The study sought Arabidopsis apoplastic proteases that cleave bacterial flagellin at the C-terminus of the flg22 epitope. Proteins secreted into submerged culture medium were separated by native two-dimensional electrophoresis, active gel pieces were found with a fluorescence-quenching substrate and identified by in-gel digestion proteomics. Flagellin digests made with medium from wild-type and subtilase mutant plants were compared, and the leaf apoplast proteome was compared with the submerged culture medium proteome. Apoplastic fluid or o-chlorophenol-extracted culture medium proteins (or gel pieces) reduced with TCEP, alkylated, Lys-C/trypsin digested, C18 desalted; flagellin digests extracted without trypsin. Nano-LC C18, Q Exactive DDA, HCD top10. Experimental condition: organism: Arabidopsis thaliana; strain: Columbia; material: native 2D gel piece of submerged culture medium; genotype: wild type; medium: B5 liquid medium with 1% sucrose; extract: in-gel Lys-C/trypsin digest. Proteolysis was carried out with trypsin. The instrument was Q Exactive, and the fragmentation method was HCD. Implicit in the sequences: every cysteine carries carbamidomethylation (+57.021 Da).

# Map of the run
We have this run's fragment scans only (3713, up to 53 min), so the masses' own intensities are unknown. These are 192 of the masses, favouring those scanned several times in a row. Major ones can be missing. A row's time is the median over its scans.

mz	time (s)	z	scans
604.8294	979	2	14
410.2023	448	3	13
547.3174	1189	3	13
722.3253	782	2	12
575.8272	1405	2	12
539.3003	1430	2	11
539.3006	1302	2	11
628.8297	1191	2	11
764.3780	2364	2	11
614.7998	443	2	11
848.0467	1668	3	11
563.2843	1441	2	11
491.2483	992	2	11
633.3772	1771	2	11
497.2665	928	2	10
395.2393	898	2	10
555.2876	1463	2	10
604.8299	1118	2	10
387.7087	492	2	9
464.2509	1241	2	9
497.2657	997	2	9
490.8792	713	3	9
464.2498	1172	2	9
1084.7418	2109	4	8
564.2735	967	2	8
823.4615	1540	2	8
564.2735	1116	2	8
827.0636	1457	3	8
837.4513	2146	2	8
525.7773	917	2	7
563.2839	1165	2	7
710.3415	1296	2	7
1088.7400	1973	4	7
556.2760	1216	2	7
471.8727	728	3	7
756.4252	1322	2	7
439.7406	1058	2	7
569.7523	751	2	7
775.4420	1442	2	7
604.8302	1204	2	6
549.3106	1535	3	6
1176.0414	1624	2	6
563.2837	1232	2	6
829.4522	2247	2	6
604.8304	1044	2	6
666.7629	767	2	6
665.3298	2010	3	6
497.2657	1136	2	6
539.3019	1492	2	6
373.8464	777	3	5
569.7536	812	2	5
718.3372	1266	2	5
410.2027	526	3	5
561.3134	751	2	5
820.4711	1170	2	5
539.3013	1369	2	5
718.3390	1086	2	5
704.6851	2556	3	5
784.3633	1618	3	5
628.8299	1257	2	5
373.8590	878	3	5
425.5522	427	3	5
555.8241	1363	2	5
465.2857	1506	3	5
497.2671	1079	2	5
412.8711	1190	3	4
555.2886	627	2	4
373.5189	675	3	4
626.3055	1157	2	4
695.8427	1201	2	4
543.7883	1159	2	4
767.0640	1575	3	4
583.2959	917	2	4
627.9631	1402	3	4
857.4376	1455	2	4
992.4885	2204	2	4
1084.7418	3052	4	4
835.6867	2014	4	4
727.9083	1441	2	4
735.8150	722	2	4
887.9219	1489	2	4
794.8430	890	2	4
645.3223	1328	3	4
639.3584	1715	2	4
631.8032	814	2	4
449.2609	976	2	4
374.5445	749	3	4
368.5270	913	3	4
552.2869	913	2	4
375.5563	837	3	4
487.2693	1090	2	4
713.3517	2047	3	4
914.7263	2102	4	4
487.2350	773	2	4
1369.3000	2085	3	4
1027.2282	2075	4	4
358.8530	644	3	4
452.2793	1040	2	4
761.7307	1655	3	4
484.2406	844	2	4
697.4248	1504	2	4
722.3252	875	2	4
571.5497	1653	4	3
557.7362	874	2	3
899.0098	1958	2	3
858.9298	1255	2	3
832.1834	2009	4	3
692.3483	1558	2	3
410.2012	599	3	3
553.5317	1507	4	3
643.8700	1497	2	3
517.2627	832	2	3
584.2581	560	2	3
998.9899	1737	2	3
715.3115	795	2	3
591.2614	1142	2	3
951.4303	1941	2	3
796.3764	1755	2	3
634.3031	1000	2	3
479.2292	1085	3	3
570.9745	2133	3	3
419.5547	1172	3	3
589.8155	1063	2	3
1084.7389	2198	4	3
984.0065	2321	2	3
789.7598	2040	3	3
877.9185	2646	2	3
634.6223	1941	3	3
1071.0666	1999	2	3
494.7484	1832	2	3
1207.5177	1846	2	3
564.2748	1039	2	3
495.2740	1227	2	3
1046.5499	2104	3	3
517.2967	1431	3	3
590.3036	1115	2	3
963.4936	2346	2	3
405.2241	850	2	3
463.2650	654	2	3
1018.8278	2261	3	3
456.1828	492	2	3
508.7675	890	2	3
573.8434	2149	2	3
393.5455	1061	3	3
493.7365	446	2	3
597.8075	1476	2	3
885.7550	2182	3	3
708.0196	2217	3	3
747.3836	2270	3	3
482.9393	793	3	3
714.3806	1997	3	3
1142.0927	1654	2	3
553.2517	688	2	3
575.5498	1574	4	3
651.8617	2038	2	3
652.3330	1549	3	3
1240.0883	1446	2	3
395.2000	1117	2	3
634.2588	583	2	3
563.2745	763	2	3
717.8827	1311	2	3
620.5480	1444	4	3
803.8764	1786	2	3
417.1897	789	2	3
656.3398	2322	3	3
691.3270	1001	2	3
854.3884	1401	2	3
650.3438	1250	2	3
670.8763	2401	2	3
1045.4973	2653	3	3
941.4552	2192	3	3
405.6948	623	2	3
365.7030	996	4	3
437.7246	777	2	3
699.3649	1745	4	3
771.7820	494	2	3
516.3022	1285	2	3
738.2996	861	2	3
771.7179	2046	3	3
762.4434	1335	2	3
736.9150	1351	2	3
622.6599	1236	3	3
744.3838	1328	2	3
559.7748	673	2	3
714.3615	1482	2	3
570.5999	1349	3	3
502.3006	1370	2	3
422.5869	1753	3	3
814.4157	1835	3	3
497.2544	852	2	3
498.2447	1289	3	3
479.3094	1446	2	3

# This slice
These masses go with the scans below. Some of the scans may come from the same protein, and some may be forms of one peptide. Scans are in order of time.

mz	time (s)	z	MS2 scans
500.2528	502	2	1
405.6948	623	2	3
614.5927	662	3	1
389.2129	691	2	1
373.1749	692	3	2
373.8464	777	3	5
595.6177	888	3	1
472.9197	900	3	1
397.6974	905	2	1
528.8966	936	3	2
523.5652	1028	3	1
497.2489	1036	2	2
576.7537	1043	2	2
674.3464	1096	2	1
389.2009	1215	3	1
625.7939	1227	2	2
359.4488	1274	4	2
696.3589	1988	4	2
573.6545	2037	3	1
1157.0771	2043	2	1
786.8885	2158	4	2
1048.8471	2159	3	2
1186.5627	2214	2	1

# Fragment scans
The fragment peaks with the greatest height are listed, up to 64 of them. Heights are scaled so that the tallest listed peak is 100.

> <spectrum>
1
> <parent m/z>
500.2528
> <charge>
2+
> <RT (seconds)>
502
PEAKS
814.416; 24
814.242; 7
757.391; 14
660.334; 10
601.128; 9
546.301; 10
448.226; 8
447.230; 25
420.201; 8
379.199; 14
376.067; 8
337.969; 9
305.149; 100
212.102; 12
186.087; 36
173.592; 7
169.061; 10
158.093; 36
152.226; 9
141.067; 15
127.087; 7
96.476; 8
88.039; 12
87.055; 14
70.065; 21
Interpreted peaks: 447.23 (y4); 546.30 (y5 +V); 660.33 (y6 +N); 757.39 (y7 +P); 379.20 (y7(2+)); 814.42 (y8 +G); 186.09 (b2 +NA); 169.06 (b2-NH3); 87.06 (a1); 158.09 (a2); 212.10 (int(PN)); 70.07 (imm. P)
Top candidate: NAGPNVNSAR
ID confidence: almost certain

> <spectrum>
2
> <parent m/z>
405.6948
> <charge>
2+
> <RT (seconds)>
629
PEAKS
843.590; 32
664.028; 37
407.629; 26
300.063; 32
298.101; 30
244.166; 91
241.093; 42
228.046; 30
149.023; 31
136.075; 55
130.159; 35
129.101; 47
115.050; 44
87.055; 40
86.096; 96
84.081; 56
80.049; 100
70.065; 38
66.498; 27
Interpreted peaks: 244.17 (y2 +PK); 115.05 (b2 +GG); 129.10 (y1-H2O); 87.06 (a2); 70.07 (imm. P); 84.08 (imm. K-NH3)
Top candidate: GGGM(ox)TFPK
ID confidence: highly likely

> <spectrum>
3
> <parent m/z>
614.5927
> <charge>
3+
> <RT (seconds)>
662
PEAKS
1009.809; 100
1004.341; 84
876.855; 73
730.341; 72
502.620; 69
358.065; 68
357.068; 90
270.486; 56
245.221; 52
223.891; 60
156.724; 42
Interpreted peaks: 1004.34 (b9)
Top candidate: GENSSNM(ox)MHSSRFEGR
ID confidence: less likely
Runners-up: GENSSNMM(ox)HSSRFEGR, less likely
Same sequence; the site is what is uncertain.

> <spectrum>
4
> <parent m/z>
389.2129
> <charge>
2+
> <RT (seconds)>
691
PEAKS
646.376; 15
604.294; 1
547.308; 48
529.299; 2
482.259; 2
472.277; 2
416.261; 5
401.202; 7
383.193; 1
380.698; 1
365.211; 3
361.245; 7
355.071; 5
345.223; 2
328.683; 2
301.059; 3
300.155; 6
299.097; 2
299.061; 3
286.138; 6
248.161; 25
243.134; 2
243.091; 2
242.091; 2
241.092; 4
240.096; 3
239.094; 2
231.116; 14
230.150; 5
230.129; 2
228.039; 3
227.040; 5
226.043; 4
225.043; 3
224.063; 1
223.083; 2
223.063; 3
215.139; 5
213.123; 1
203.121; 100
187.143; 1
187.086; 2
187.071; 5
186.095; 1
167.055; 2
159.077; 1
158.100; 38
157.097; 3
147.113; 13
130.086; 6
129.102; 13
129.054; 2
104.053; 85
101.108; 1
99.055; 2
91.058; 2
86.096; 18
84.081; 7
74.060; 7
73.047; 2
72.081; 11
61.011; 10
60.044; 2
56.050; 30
Interpreted peaks: 147.11 (y1 +K); 248.16 (y2 +T); 361.25 (y3 +I); 547.31 (y5 +GE); 646.38 (y6 +V); 231.12 (b2 +MV); 129.10 (y1-H2O); 130.09 (y1-NH3); 230.15 (y2-H2O); 472.28 (y4-H2O); 529.30 (y5-H2O); 203.12 (a2); 380.70 (precursor-NH3(2+)); 157.10 (int(VG)); 159.08 (int(GE-CO)); 187.07 (int(GE)); 187.14 (int(IT-CO)); 215.14 (int(IT)); 243.13 (int(EI)); 286.14 (int(VGE)); 300.16 (int(GEI)); 401.20 (int(GEIT)); 72.08 (imm. V); 74.06 (imm. T); 84.08 (imm. K-NH3); 86.10 (imm. L/I); 101.11 (imm. K); 104.05 (imm. M)
Top candidate: MVGEITK
ID confidence: highly likely

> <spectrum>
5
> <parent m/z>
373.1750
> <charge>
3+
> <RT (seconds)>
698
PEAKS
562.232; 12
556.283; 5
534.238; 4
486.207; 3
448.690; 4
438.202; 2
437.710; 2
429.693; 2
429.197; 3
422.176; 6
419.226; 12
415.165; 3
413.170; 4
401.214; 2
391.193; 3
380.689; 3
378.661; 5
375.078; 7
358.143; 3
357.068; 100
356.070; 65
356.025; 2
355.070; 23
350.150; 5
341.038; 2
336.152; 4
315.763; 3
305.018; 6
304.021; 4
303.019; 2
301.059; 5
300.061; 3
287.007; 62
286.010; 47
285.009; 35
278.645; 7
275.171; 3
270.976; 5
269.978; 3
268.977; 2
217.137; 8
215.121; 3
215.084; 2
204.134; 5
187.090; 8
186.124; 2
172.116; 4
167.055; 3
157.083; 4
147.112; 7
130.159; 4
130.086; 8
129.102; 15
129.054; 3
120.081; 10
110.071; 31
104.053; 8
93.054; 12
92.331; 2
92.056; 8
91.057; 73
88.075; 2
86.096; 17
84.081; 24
Interpreted peaks: nothing assigned
Top candidate: no peptide assigned

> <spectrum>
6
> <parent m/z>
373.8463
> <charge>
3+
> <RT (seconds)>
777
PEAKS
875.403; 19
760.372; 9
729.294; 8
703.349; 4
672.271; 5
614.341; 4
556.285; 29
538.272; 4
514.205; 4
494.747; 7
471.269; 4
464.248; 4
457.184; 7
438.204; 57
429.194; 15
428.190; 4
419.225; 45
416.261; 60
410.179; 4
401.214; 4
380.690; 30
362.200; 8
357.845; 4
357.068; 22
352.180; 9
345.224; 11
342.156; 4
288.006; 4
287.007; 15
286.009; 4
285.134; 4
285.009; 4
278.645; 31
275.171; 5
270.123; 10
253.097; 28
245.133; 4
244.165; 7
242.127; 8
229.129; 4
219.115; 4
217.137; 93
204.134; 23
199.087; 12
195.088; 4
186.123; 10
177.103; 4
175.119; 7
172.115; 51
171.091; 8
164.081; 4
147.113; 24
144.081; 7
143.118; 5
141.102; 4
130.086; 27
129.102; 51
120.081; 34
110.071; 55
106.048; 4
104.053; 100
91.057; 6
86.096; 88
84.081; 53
Interpreted peaks: nothing assigned
Top candidate: unassigned
Seems to contain ions of: M(ox)VIGFHGSAGK, charge 3, m/z 373.86; its peaks: 147.11 (y1); 204.13 (y2); 275.17 (y3); 419.23 (y5); 556.29 (y6); 703.35 (y7); 760.37 (y8)

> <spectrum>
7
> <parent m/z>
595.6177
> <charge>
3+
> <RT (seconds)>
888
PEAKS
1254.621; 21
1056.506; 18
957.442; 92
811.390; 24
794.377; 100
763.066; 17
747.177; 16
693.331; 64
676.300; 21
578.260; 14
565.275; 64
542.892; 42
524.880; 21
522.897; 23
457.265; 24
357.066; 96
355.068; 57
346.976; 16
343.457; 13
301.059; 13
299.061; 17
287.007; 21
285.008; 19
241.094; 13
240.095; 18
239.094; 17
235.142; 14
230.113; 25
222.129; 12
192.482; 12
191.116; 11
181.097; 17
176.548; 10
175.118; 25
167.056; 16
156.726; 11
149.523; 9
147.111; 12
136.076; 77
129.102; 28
Interpreted peaks: 175.12 (y1 +R); 565.28 (y4 +NFE); 693.33 (y5 +Q); 794.38 (y6 +T); 957.44 (y7 +Y); 1056.51 (y8 +V); 1254.62 (y10 +PT); 676.30 (y5-NH3); 230.11 (int(TQ)); 136.08 (imm. Y)
Top candidate: QNCKPTVYTQNFER
ID confidence: almost certain

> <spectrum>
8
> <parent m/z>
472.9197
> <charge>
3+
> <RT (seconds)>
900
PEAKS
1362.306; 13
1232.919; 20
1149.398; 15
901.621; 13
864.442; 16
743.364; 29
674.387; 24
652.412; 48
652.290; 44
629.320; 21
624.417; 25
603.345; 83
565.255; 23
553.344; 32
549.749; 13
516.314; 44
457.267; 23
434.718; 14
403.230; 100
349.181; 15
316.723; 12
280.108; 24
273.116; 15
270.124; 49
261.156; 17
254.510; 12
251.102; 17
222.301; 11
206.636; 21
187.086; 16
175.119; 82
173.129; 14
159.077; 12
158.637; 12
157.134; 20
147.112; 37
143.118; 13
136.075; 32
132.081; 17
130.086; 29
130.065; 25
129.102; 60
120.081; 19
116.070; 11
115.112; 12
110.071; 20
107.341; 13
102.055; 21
Interpreted peaks: 175.12 (y1 +R); 403.23 (y3 +LD); 516.31 (y4 +I); 603.35 (y5 +S); 674.39 (y6 +A); 629.32 (b7); 743.36 (b8 +N); 273.12 (y2-NH3)
Top candidate: KIDGAGSNASILDR
ID confidence: highly likely
Another precursor seems to contribute: VRSPIVISSESSR, charge 3, m/z 472.93; its peaks: 349.18 (y3); 553.34 (b5); 565.26 (y5); 652.29 (y6); 652.41 (b6); 864.44 (y8)

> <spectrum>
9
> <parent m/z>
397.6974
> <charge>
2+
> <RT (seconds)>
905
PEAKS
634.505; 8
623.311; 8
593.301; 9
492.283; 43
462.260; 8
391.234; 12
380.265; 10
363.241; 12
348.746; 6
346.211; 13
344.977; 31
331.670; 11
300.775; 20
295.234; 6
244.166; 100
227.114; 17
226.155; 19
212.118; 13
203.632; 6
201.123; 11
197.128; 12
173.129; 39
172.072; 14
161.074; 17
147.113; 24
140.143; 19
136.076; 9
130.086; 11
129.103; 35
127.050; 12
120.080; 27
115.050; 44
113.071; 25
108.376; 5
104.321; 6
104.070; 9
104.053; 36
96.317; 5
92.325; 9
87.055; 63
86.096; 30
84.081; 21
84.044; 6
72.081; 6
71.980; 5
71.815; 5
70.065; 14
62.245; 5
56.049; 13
Interpreted peaks: 147.11 (y1 +K); 244.17 (y2 +P); 391.23 (y3 +F); 492.28 (y4 +T); 115.05 (b2 +GG); 172.07 (b3 +G); 129.10 (y1-H2O); 130.09 (y1-NH3); 226.16 (y2-H2O); 331.67 (y6-H2O(2+)); 87.06 (a2); 70.07 (imm. P); 84.08 (imm. K-NH3); 104.05 (imm. M); 120.08 (imm. F)
Top candidate: GGGMTFPK
ID confidence: almost certain

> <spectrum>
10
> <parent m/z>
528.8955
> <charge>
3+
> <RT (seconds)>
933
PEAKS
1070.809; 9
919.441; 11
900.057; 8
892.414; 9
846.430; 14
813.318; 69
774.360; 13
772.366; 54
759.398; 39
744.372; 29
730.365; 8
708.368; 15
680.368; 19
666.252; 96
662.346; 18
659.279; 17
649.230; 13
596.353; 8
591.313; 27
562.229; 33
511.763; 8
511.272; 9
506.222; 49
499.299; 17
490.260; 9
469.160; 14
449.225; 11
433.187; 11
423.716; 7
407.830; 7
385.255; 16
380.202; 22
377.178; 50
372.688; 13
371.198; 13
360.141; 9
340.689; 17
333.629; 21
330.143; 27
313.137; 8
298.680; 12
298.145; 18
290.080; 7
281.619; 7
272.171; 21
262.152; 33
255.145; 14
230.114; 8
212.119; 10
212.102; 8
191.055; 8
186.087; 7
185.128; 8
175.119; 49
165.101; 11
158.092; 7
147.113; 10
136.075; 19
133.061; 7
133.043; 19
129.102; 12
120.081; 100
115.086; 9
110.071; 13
Interpreted peaks: 175.12 (y1 +R); 377.18 (y3 +SD); 506.22 (y4 +E); 666.25 (y5 +C); 333.63 (y5(2+)); 813.32 (y6 +F); 433.19 (b3 +M(ox)ER); 562.23 (b4 +E); 281.62 (b4(2+)); 659.28 (b5 +P); 330.14 (b5(2+)); 772.37 (b6 +L); 919.44 (b7 +F); 158.09 (y1-NH3); 649.23 (y5-NH3); 708.37 (b6-CH4SO); 744.37 (a6); 290.08 (int(CE)); 120.08 (imm. F); 133.04 (imm. C(cam))
Top candidate: M(ox)EREPLFCESDR
ID confidence: almost certain

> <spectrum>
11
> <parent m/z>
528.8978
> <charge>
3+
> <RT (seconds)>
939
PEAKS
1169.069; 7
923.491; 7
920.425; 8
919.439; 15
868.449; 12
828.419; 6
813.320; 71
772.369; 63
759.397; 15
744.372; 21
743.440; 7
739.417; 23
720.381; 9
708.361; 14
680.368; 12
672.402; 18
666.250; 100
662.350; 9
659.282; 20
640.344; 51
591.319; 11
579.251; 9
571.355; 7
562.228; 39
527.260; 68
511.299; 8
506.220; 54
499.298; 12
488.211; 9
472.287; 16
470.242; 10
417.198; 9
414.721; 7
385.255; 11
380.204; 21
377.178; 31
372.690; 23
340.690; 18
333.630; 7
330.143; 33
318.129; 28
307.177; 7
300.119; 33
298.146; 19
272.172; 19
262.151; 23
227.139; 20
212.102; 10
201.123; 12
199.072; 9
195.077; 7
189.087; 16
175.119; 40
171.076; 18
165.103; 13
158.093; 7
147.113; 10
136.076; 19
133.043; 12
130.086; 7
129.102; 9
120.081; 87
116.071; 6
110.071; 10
The same precursor as scan 10 and at about the same time. Recurring here: scan 10's b6, b7, y1, y3, y4, y5, y5(2+) and y6.
Interpreted peaks: 175.12 (y1 +R); 377.18 (y3 +SD); 506.22 (y4 +E); 666.25 (y5 +C); 333.63 (y5(2+)); 813.32 (y6 +F); 562.23 (b4); 659.28 (b5 +P); 330.14 (b5(2+)); 772.37 (b6 +L); 919.44 (b7 +F); 158.09 (y1-NH3); 488.21 (y4-H2O); 744.37 (a6); 120.08 (imm. F); 133.04 (imm. C(cam))
Top candidate: M(ox)EREPLFCESDR
ID confidence: almost certain

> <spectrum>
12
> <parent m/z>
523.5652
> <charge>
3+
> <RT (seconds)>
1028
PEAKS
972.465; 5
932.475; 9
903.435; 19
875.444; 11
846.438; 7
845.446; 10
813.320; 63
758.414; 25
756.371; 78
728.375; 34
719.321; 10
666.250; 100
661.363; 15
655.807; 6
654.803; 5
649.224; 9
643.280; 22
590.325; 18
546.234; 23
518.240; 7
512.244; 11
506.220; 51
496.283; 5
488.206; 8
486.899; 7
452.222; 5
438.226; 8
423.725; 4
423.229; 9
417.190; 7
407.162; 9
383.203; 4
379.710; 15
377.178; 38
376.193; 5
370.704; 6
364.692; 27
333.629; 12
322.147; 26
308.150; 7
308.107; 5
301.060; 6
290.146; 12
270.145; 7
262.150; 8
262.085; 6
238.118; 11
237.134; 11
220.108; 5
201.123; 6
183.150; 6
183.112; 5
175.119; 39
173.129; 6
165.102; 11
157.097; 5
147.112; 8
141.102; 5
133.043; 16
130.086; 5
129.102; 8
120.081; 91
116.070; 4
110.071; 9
Compared with scan 10, the neutral mass is about 15.99 Da lighter. Recurring here: scan 10's y1, y3, y4, y5, y5(2+) and y6. Shifted by that mass, divided by the ion's charge: that scan's b3 to 417.19, b4 to 546.23, b5 to 643.28, b5(2+) to 322.15, b6 to 756.37.
Interpreted peaks: 175.12 (y1 +R); 290.15 (y2 +D); 377.18 (y3 +S); 506.22 (y4 +E); 666.25 (y5 +C); 333.63 (y5(2+)); 813.32 (y6 +F); 407.16 (y6(2+)); 654.80 (y10(2+)); 719.32 (y11(2+) +E); 417.19 (b3 +MER); 546.23 (b4 +E); 643.28 (b5 +P); 322.15 (b5(2+)); 756.37 (b6 +L); 903.44 (b7 +F); 452.22 (b7(2+)); 488.21 (y4-H2O); 649.22 (y5-NH3); 518.24 (a4); 728.38 (a6); 875.44 (a7); 308.11 (int(FC)); 383.20 (int(REP)); 512.24 (int(EREP)); 120.08 (imm. F); 133.04 (imm. C(cam))
Top candidate: MEREPLFCESDR
ID confidence: almost certain
Another precursor seems to contribute: LSSPATLNSR, charge 2, m/z 523.29; its peaks: 201.12 (b2); 262.15 (y2); 376.19 (y3); 590.33 (y5); 661.36 (y6); 758.41 (y7); 845.45 (y8); 932.48 (y9)

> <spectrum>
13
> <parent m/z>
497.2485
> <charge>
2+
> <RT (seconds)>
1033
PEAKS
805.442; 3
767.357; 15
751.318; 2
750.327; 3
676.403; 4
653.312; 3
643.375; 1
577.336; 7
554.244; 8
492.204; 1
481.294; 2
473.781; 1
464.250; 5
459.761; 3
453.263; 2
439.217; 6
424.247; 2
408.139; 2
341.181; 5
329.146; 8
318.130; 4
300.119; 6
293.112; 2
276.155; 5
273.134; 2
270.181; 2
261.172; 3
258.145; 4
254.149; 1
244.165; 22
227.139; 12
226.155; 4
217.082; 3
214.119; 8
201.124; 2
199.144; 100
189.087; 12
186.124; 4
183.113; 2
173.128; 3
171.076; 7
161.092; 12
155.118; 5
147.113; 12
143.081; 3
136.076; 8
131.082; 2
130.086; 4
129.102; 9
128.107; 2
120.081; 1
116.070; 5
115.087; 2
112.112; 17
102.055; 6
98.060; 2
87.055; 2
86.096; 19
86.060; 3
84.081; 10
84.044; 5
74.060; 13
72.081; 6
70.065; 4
Interpreted peaks: 147.11 (y1 +K); 276.16 (y2 +E); 199.14 (b2 +VV); 270.18 (b3 +A); 129.10 (y1-H2O); 130.09 (y1-NH3); 258.15 (y2-H2O); 72.08 (imm. V); 74.06 (imm. T); 84.04 (imm. E-H2O); 84.08 (imm. K-NH3); 102.06 (imm. E)
Top candidate: VVAEMSTEK
ID confidence: about even
Runners-up: LSYDGVDPK, less likely
Different peptides fit this precursor.
Another precursor seems to contribute: TSEVIGYPK, charge 2, m/z 497.26; its peaks: 189.09 (b2); 244.17 (y2); 318.13 (b3); 464.25 (y4); 577.34 (y5); 676.40 (y6); 805.44 (y7)

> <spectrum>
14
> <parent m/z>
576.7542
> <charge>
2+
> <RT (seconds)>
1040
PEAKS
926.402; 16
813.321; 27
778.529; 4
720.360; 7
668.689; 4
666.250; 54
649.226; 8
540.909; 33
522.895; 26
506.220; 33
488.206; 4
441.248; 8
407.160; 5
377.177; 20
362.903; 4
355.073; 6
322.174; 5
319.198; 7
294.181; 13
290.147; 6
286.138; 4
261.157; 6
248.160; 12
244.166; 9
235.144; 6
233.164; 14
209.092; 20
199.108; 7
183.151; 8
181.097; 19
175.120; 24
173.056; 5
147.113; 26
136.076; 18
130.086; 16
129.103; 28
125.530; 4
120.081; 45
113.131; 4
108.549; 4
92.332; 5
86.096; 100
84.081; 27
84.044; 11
Relative to scan 12, this peptide measures about 416.18 Da lighter. The peaks in common include that scan's y1, y2, y3, y4, y5, y6 and y6(2+).
Interpreted peaks: 175.12 (y1 +R); 290.15 (y2 +D); 377.18 (y3 +S); 506.22 (y4 +E); 666.25 (y5 +C); 813.32 (y6 +F); 407.16 (y6(2+)); 926.40 (y7 +L); 488.21 (y4-H2O); 649.23 (y5-NH3); 209.09 (b2-H2O); 322.17 (b3-H2O); 199.11 (a2); 233.16 (int(LF-CO)); 261.16 (int(LF)); 84.04 (imm. E-H2O); 86.10 (imm. L/I); 120.08 (imm. F)
Top candidate: EPLFCESDR
ID confidence: almost certain

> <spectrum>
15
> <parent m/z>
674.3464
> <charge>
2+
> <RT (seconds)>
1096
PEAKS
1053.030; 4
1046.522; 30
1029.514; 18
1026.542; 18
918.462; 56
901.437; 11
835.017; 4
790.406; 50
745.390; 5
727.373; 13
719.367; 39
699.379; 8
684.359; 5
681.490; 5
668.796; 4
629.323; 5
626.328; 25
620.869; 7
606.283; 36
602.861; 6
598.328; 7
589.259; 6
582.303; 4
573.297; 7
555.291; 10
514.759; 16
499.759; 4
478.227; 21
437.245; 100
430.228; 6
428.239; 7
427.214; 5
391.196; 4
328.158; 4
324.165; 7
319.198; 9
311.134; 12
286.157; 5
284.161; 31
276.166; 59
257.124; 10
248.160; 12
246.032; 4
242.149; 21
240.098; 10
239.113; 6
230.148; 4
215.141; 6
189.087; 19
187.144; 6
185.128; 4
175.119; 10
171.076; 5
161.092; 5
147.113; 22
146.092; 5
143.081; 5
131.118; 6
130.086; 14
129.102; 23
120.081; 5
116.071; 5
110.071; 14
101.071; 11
Interpreted peaks: 175.12 (y1 +R); 276.17 (y2 +T); 391.20 (y3 +D); 478.23 (y4 +S); 606.28 (y5 +Q); 719.37 (y6 +L); 790.41 (y7 +A); 918.46 (y8 +Q); 1046.52 (y9 +Q); 189.09 (b2 +ST); 430.23 (b4 +IQ); 629.32 (b6 +QA); 589.26 (y5-NH3); 901.44 (y8-NH3); 514.76 (y9-H2O(2+)); 171.08 (b2-H2O); 284.16 (b3-H2O); 161.09 (a2); 185.13 (int(AL)); 242.15 (int(IQ)); 257.12 (int(QQ)); 328.16 (int(QQA)); 101.07 (imm. Q)
Top candidate: STIQQALQSDTR
ID confidence: almost certain

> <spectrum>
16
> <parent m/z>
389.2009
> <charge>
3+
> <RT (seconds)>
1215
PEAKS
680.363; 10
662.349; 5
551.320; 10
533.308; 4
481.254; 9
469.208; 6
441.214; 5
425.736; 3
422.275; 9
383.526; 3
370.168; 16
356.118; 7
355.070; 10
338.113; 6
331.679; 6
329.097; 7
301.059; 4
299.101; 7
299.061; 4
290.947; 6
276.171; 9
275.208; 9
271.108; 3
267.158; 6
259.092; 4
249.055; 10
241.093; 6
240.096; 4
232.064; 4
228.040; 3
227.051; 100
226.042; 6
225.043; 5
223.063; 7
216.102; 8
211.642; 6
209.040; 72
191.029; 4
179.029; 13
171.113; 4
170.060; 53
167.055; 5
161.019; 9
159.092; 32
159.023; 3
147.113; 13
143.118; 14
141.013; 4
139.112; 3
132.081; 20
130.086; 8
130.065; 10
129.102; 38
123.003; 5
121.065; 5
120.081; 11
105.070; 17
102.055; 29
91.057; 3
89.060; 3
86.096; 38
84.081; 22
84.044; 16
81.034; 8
Interpreted peaks: 147.11 (y1 +K); 275.21 (y2 +K); 422.28 (y3 +F); 211.64 (y3(2+)); 551.32 (y4 +E); 680.36 (y5 +E); 425.74 (y7(2+) +GL); 129.10 (y1-H2O); 130.09 (y1-NH3); 533.31 (y4-H2O); 267.16 (y4-H2O(2+)); 662.35 (y5-H2O); 331.68 (y5-H2O(2+)); 481.25 (y8-H2O(2+)); 383.53 (precursor-NH3(3+)); 84.04 (imm. E-H2O); 84.08 (imm. K-NH3); 86.10 (imm. L/I); 102.06 (imm. E); 120.08 (imm. F); 159.09 (imm. W)
Top candidate: WEGLEEFKK
ID confidence: almost certain

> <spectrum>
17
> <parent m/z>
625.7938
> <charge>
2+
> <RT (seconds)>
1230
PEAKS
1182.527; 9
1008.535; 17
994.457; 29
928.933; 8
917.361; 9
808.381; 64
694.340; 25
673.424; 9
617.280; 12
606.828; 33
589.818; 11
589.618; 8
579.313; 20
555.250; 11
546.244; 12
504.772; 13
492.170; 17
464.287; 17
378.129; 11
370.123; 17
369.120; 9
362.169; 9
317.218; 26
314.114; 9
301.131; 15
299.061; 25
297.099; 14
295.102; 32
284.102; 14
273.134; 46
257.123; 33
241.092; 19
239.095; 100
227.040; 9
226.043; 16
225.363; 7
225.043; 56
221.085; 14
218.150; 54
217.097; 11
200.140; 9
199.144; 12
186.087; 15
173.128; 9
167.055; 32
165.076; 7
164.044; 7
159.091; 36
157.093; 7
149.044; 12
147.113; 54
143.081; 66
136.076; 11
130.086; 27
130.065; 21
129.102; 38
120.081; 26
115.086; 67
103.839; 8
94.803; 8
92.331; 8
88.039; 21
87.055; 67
Interpreted peaks: 147.11 (y1 +K); 218.15 (y2 +A); 317.22 (y3 +V); 464.29 (y4 +F); 579.31 (y5 +D); 694.34 (y6 +D); 808.38 (y7 +N); 994.46 (y8 +W); 143.08 (b2 +AA); 257.12 (b3 +N); 129.10 (y1-H2O); 130.09 (y1-NH3); 200.14 (y2-H2O); 546.24 (y9-NH3(2+)); 115.09 (a2); 617.28 (precursor-NH3(2+)); 362.17 (int(DFV)); 378.13 (int(DDF)); 492.17 (int(NDDF)); 87.06 (imm. N); 88.04 (imm. D); 120.08 (imm. F); 159.09 (imm. W)
Top candidate: AANWNDDFVAK
ID confidence: almost certain

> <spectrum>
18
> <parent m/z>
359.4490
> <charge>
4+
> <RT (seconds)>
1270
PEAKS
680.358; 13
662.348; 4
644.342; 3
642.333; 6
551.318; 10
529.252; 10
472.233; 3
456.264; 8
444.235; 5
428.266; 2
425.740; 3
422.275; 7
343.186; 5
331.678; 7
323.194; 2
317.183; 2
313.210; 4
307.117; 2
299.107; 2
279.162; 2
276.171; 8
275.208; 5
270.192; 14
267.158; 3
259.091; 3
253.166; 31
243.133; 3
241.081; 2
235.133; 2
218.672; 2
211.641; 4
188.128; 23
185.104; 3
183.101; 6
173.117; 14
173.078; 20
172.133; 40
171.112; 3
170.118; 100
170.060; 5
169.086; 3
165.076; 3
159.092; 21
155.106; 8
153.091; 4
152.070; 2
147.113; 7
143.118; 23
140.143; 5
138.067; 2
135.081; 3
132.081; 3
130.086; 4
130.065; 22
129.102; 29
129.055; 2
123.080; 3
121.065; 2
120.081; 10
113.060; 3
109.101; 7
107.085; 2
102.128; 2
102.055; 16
Relative to scan 16, this peptide measures about 269.19 Da heavier. The peaks in common include scan 16's y1, y2, y3, y3(2+), y4, y5 and y7(2+).
Interpreted peaks: 147.11 (y1 +K); 275.21 (y2 +K); 422.28 (y3 +F); 211.64 (y3(2+)); 551.32 (y4 +E); 680.36 (y5 +E); 425.74 (y7(2+) +GL); 270.19 (b2 +LR); 642.33 (b5 +WEG); 129.10 (y1-H2O); 130.09 (y1-NH3); 267.16 (y4-H2O(2+)); 662.35 (y5-H2O); 331.68 (y5-H2O(2+)); 253.17 (b2-NH3); 529.25 (int(RWEG)); 102.06 (imm. E); 120.08 (imm. F); 159.09 (imm. W)
Top candidate: LRWEGLEEFKK
ID confidence: almost certain

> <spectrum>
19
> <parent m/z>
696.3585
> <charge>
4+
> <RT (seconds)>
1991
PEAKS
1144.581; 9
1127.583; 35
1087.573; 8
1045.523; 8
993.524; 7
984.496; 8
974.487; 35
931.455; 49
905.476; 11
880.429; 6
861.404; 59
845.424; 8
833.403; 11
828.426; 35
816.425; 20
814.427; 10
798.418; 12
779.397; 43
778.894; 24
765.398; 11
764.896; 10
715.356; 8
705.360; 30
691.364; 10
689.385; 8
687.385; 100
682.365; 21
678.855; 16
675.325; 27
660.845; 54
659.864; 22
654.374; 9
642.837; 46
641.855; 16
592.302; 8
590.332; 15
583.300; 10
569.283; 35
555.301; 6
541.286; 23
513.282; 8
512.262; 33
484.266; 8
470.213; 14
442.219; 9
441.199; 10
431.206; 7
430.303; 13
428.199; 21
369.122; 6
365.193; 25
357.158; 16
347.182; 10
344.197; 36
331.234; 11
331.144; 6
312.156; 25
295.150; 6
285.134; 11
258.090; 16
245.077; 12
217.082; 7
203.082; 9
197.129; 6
Interpreted peaks: 331.23 (y3 +ALK); 430.30 (y4 +V); 590.33 (y5 +C); 687.39 (y6 +P); 344.20 (y6(2+)); 816.43 (y7 +E); 931.46 (y8 +D); 1127.58 (y10 +PV); 365.19 (b3 +NLH); 512.26 (b4 +F); 675.33 (b5 +Y); 861.40 (b6 +W); 431.21 (b6(2+)); 974.49 (b7 +I); 1087.57 (b8 +L); 705.36 (b12(2+)); 778.89 (b13(2+) +F); 828.43 (b14(2+) +V); 798.42 (y7-H2O); 347.18 (b3-H2O); 484.27 (a4); 197.13 (int(VP)); 217.08 (int(DE-CO)); 245.08 (int(DE)); 258.09 (int(PC)); 285.13 (int(HF)); 312.16 (int(PVD)); 331.14 (int(CVA)); 357.16 (int(PCV)); 428.20 (int(PCVA)); 441.20 (int(PVDE)); 779.40 (b13(2+) 13C)
Top candidate: NLHFYWILGAGHFVPVDEPCVALK
ID confidence: almost certain

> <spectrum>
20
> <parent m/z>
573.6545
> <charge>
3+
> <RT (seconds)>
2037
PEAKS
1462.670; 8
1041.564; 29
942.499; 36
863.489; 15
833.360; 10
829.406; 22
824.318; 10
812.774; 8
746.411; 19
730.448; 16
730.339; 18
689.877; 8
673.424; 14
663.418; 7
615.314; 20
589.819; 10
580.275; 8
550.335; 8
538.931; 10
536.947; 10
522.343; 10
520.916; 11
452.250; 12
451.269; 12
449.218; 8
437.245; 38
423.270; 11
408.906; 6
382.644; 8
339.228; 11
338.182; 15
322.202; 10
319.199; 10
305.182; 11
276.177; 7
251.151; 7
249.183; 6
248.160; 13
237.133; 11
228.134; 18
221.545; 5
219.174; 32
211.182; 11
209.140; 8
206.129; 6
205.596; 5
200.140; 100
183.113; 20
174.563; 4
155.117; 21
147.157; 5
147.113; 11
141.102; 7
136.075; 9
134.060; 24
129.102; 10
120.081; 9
Interpreted peaks: 147.11 (y1 +K); 248.16 (y2 +T); 305.18 (y3 +G); 452.25 (y4 +F); 615.31 (y5 +Y); 730.34 (y6 +D); 829.41 (y7 +V); 942.50 (y8 +L); 1041.56 (y9 +V); 589.82 (y10(2+) +H); 689.88 (y12(2+) +SL); 746.41 (y13(2+) +L); 228.13 (b2 +NI); 129.10 (y1-H2O); 200.14 (a2); 209.14 (int(HV-CO)); 237.13 (int(HV)); 251.15 (int(LH)); 338.18 (int(SLH)); 451.27 (int(LSLH)); 120.08 (imm. F); 136.08 (imm. Y)
Top candidate: NILSLHVLVDYFGTK
ID confidence: almost certain

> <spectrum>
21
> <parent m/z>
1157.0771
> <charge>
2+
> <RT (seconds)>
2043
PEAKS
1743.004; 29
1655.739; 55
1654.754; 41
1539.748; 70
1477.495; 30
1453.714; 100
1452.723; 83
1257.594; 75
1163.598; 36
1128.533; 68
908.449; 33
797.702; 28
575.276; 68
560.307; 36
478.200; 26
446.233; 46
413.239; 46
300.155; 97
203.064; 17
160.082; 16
Interpreted peaks: 446.23 (y4); 575.28 (y5 +E); 908.45 (y8 +SFV); 1128.53 (y10 +GY); 1452.72 (y14); 1539.75 (y15 +S); 1654.75 (y16 +D); 300.16 (b3 +ADL); 413.24 (b4 +L); 560.31 (b5 +F); 1453.71 (y14 13C)
Top candidate: ADLLFVDSPVGAGYSFVEGNQK
ID confidence: highly likely

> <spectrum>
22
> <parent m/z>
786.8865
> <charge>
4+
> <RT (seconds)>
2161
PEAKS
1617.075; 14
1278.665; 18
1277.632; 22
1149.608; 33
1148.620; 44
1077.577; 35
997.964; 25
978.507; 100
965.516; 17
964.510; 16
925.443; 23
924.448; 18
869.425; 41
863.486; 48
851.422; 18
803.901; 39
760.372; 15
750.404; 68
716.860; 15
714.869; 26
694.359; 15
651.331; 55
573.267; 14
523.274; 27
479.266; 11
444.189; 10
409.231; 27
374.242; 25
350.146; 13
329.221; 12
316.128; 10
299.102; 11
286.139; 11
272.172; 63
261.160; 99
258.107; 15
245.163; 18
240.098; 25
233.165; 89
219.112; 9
Interpreted peaks: 272.17 (y2 +PR); 409.23 (y3 +H); 523.27 (y4 +N); 651.33 (y5 +Q); 750.40 (y6 +V); 863.49 (y7 +I); 978.51 (y8 +D); 1077.58 (y9 +V); 1148.62 (y10 +A); 760.37 (y13(2+) +NQE); 803.90 (y14(2+) +S); 869.43 (y15(2+) +M); 997.96 (y17(2+) +EQ); 924.45 (y24(3+)); 261.16 (b2 +FL); 374.24 (b3 +I); 851.42 (b8); 964.51 (b9 +L); 694.36 (y12-H2O(2+)); 233.17 (a2); 219.11 (int(FA)); 240.10 (int(EQ-H2O)); 258.11 (int(EQ)); 286.14 (int(DGL)); 316.13 (int(WE)); 444.19 (int(WEQ)); 965.52 (b9 13C)
Top candidate: FLIFASDGLWEQMSNQEAVDIVQNHPR
ID confidence: almost certain

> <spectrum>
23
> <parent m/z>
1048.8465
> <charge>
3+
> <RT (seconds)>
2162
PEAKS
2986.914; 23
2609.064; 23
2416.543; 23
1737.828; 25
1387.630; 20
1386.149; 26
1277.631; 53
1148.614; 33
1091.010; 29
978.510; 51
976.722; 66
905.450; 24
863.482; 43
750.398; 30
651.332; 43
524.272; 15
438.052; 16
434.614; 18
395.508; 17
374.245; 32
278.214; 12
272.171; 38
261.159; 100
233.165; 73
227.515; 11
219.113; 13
Same neutral mass as scan 22, at another charge and at about the same time. Shared peaks include scan 22's b2, b3, y2, y5, y6, y7, y8 and y10.
Interpreted peaks: 272.17 (y2 +PR); 651.33 (y5 +QNH); 750.40 (y6 +V); 863.48 (y7 +I); 978.51 (y8 +D); 1148.61 (y10 +AV); 1737.83 (y15); 1091.01 (y18(2+) +WEQ); 1386.15 (y24(2+)); 261.16 (b2 +FL); 374.25 (b3 +I); 233.17 (a2); 219.11 (int(FA))
Top candidate: FLIFASDGLWEQMSNQEAVDIVQNHPR
ID confidence: highly likely

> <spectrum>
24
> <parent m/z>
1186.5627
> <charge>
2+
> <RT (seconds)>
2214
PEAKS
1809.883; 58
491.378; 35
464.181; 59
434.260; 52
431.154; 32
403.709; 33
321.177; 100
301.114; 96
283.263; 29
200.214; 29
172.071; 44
Interpreted peaks: 321.18 (y3 +SSK); 434.26 (y4 +I); 1809.88 (y16); 172.07 (b2 +NG); 301.11 (b3 +E); 464.18 (b4 +Y)
Top candidate: NGEYVGATQTWM(ox)DLENLISSK
ID confidence: highly likely

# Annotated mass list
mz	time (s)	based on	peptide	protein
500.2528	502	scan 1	NAGPNVNSAR	PER53
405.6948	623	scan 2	GGGM(ox)TFPK	PP2C46
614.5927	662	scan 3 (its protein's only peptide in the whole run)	GENSSNM(ox)MHSSRFEGR (only a guess)	Pentatricopeptide repeat-containing protein At4g32450, mitochondrial (A0A1S3YG62), if the peptide is right (rests on one peptide)
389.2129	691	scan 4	MVGEITK	SCPL51
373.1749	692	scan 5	unknown	-
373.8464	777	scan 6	unknown	-
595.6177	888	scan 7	QNCKPTVYTQNFER	T9A21.100
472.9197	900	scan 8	KIDGAGSNASILDR	2-oxoglutarate dehydrogenase, mitochondrial (A0A7G2FPY4)
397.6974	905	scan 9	GGGMTFPK	PP2C46
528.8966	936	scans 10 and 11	M(ox)EREPLFCESDR	SCPL51
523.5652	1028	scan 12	MEREPLFCESDR	SCPL51
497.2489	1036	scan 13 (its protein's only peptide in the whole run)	VVAEMSTEK (only a guess)	Uncharacterized protein LOC104240339 isoform X1 (A0A1U7Y2K4), if the peptide is right (rests on one peptide)
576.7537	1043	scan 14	EPLFCESDR	SCPL51
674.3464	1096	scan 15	STIQQALQSDTR	PER53
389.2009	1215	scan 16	WEGLEEFKK	SCPL51
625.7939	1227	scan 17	AANWNDDFVAK	GLL22
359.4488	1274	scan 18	LRWEGLEEFKK	SCPL51
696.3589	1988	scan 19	NLHFYWILGAGHFVPVDEPCVALK	SCPL51
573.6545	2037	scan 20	NILSLHVLVDYFGTK	FLA2
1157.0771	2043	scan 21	ADLLFVDSPVGAGYSFVEGNQK	SCPL51
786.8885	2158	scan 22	FLIFASDGLWEQMSNQEAVDIVQNHPR	PP2C46
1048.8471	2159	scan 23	FLIFASDGLWEQMSNQEAVDIVQNHPR	PP2C46
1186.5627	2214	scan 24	NGEYVGATQTWM(ox)DLENLISSK	SCPL51

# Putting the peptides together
- Scans 1 and 15: 2 peptides of Peroxidase 53 (PER53, Q42578, Arabidopsis thaliana). These scans cover residues 50-61 and 96-105 of its 335 residues.
- Scans 2, 9, 22 and 23: 2 peptides of Probable protein phosphatase 2C 46 (PP2C46, Q9SD12, Arabidopsis thaliana). These scans cover residues 279-305 and 370-377 of its 379 residues.
- Scans 4, 10, 11, 12, 14, 16, 18, 19, 21 and 24: 8 peptides of Serine carboxypeptidase-like 51 (SCPL51, Q67Y83, Arabidopsis thaliana). These scans cover residues 106-127, 242-262, 394-416 and 427-457 of its 461 residues.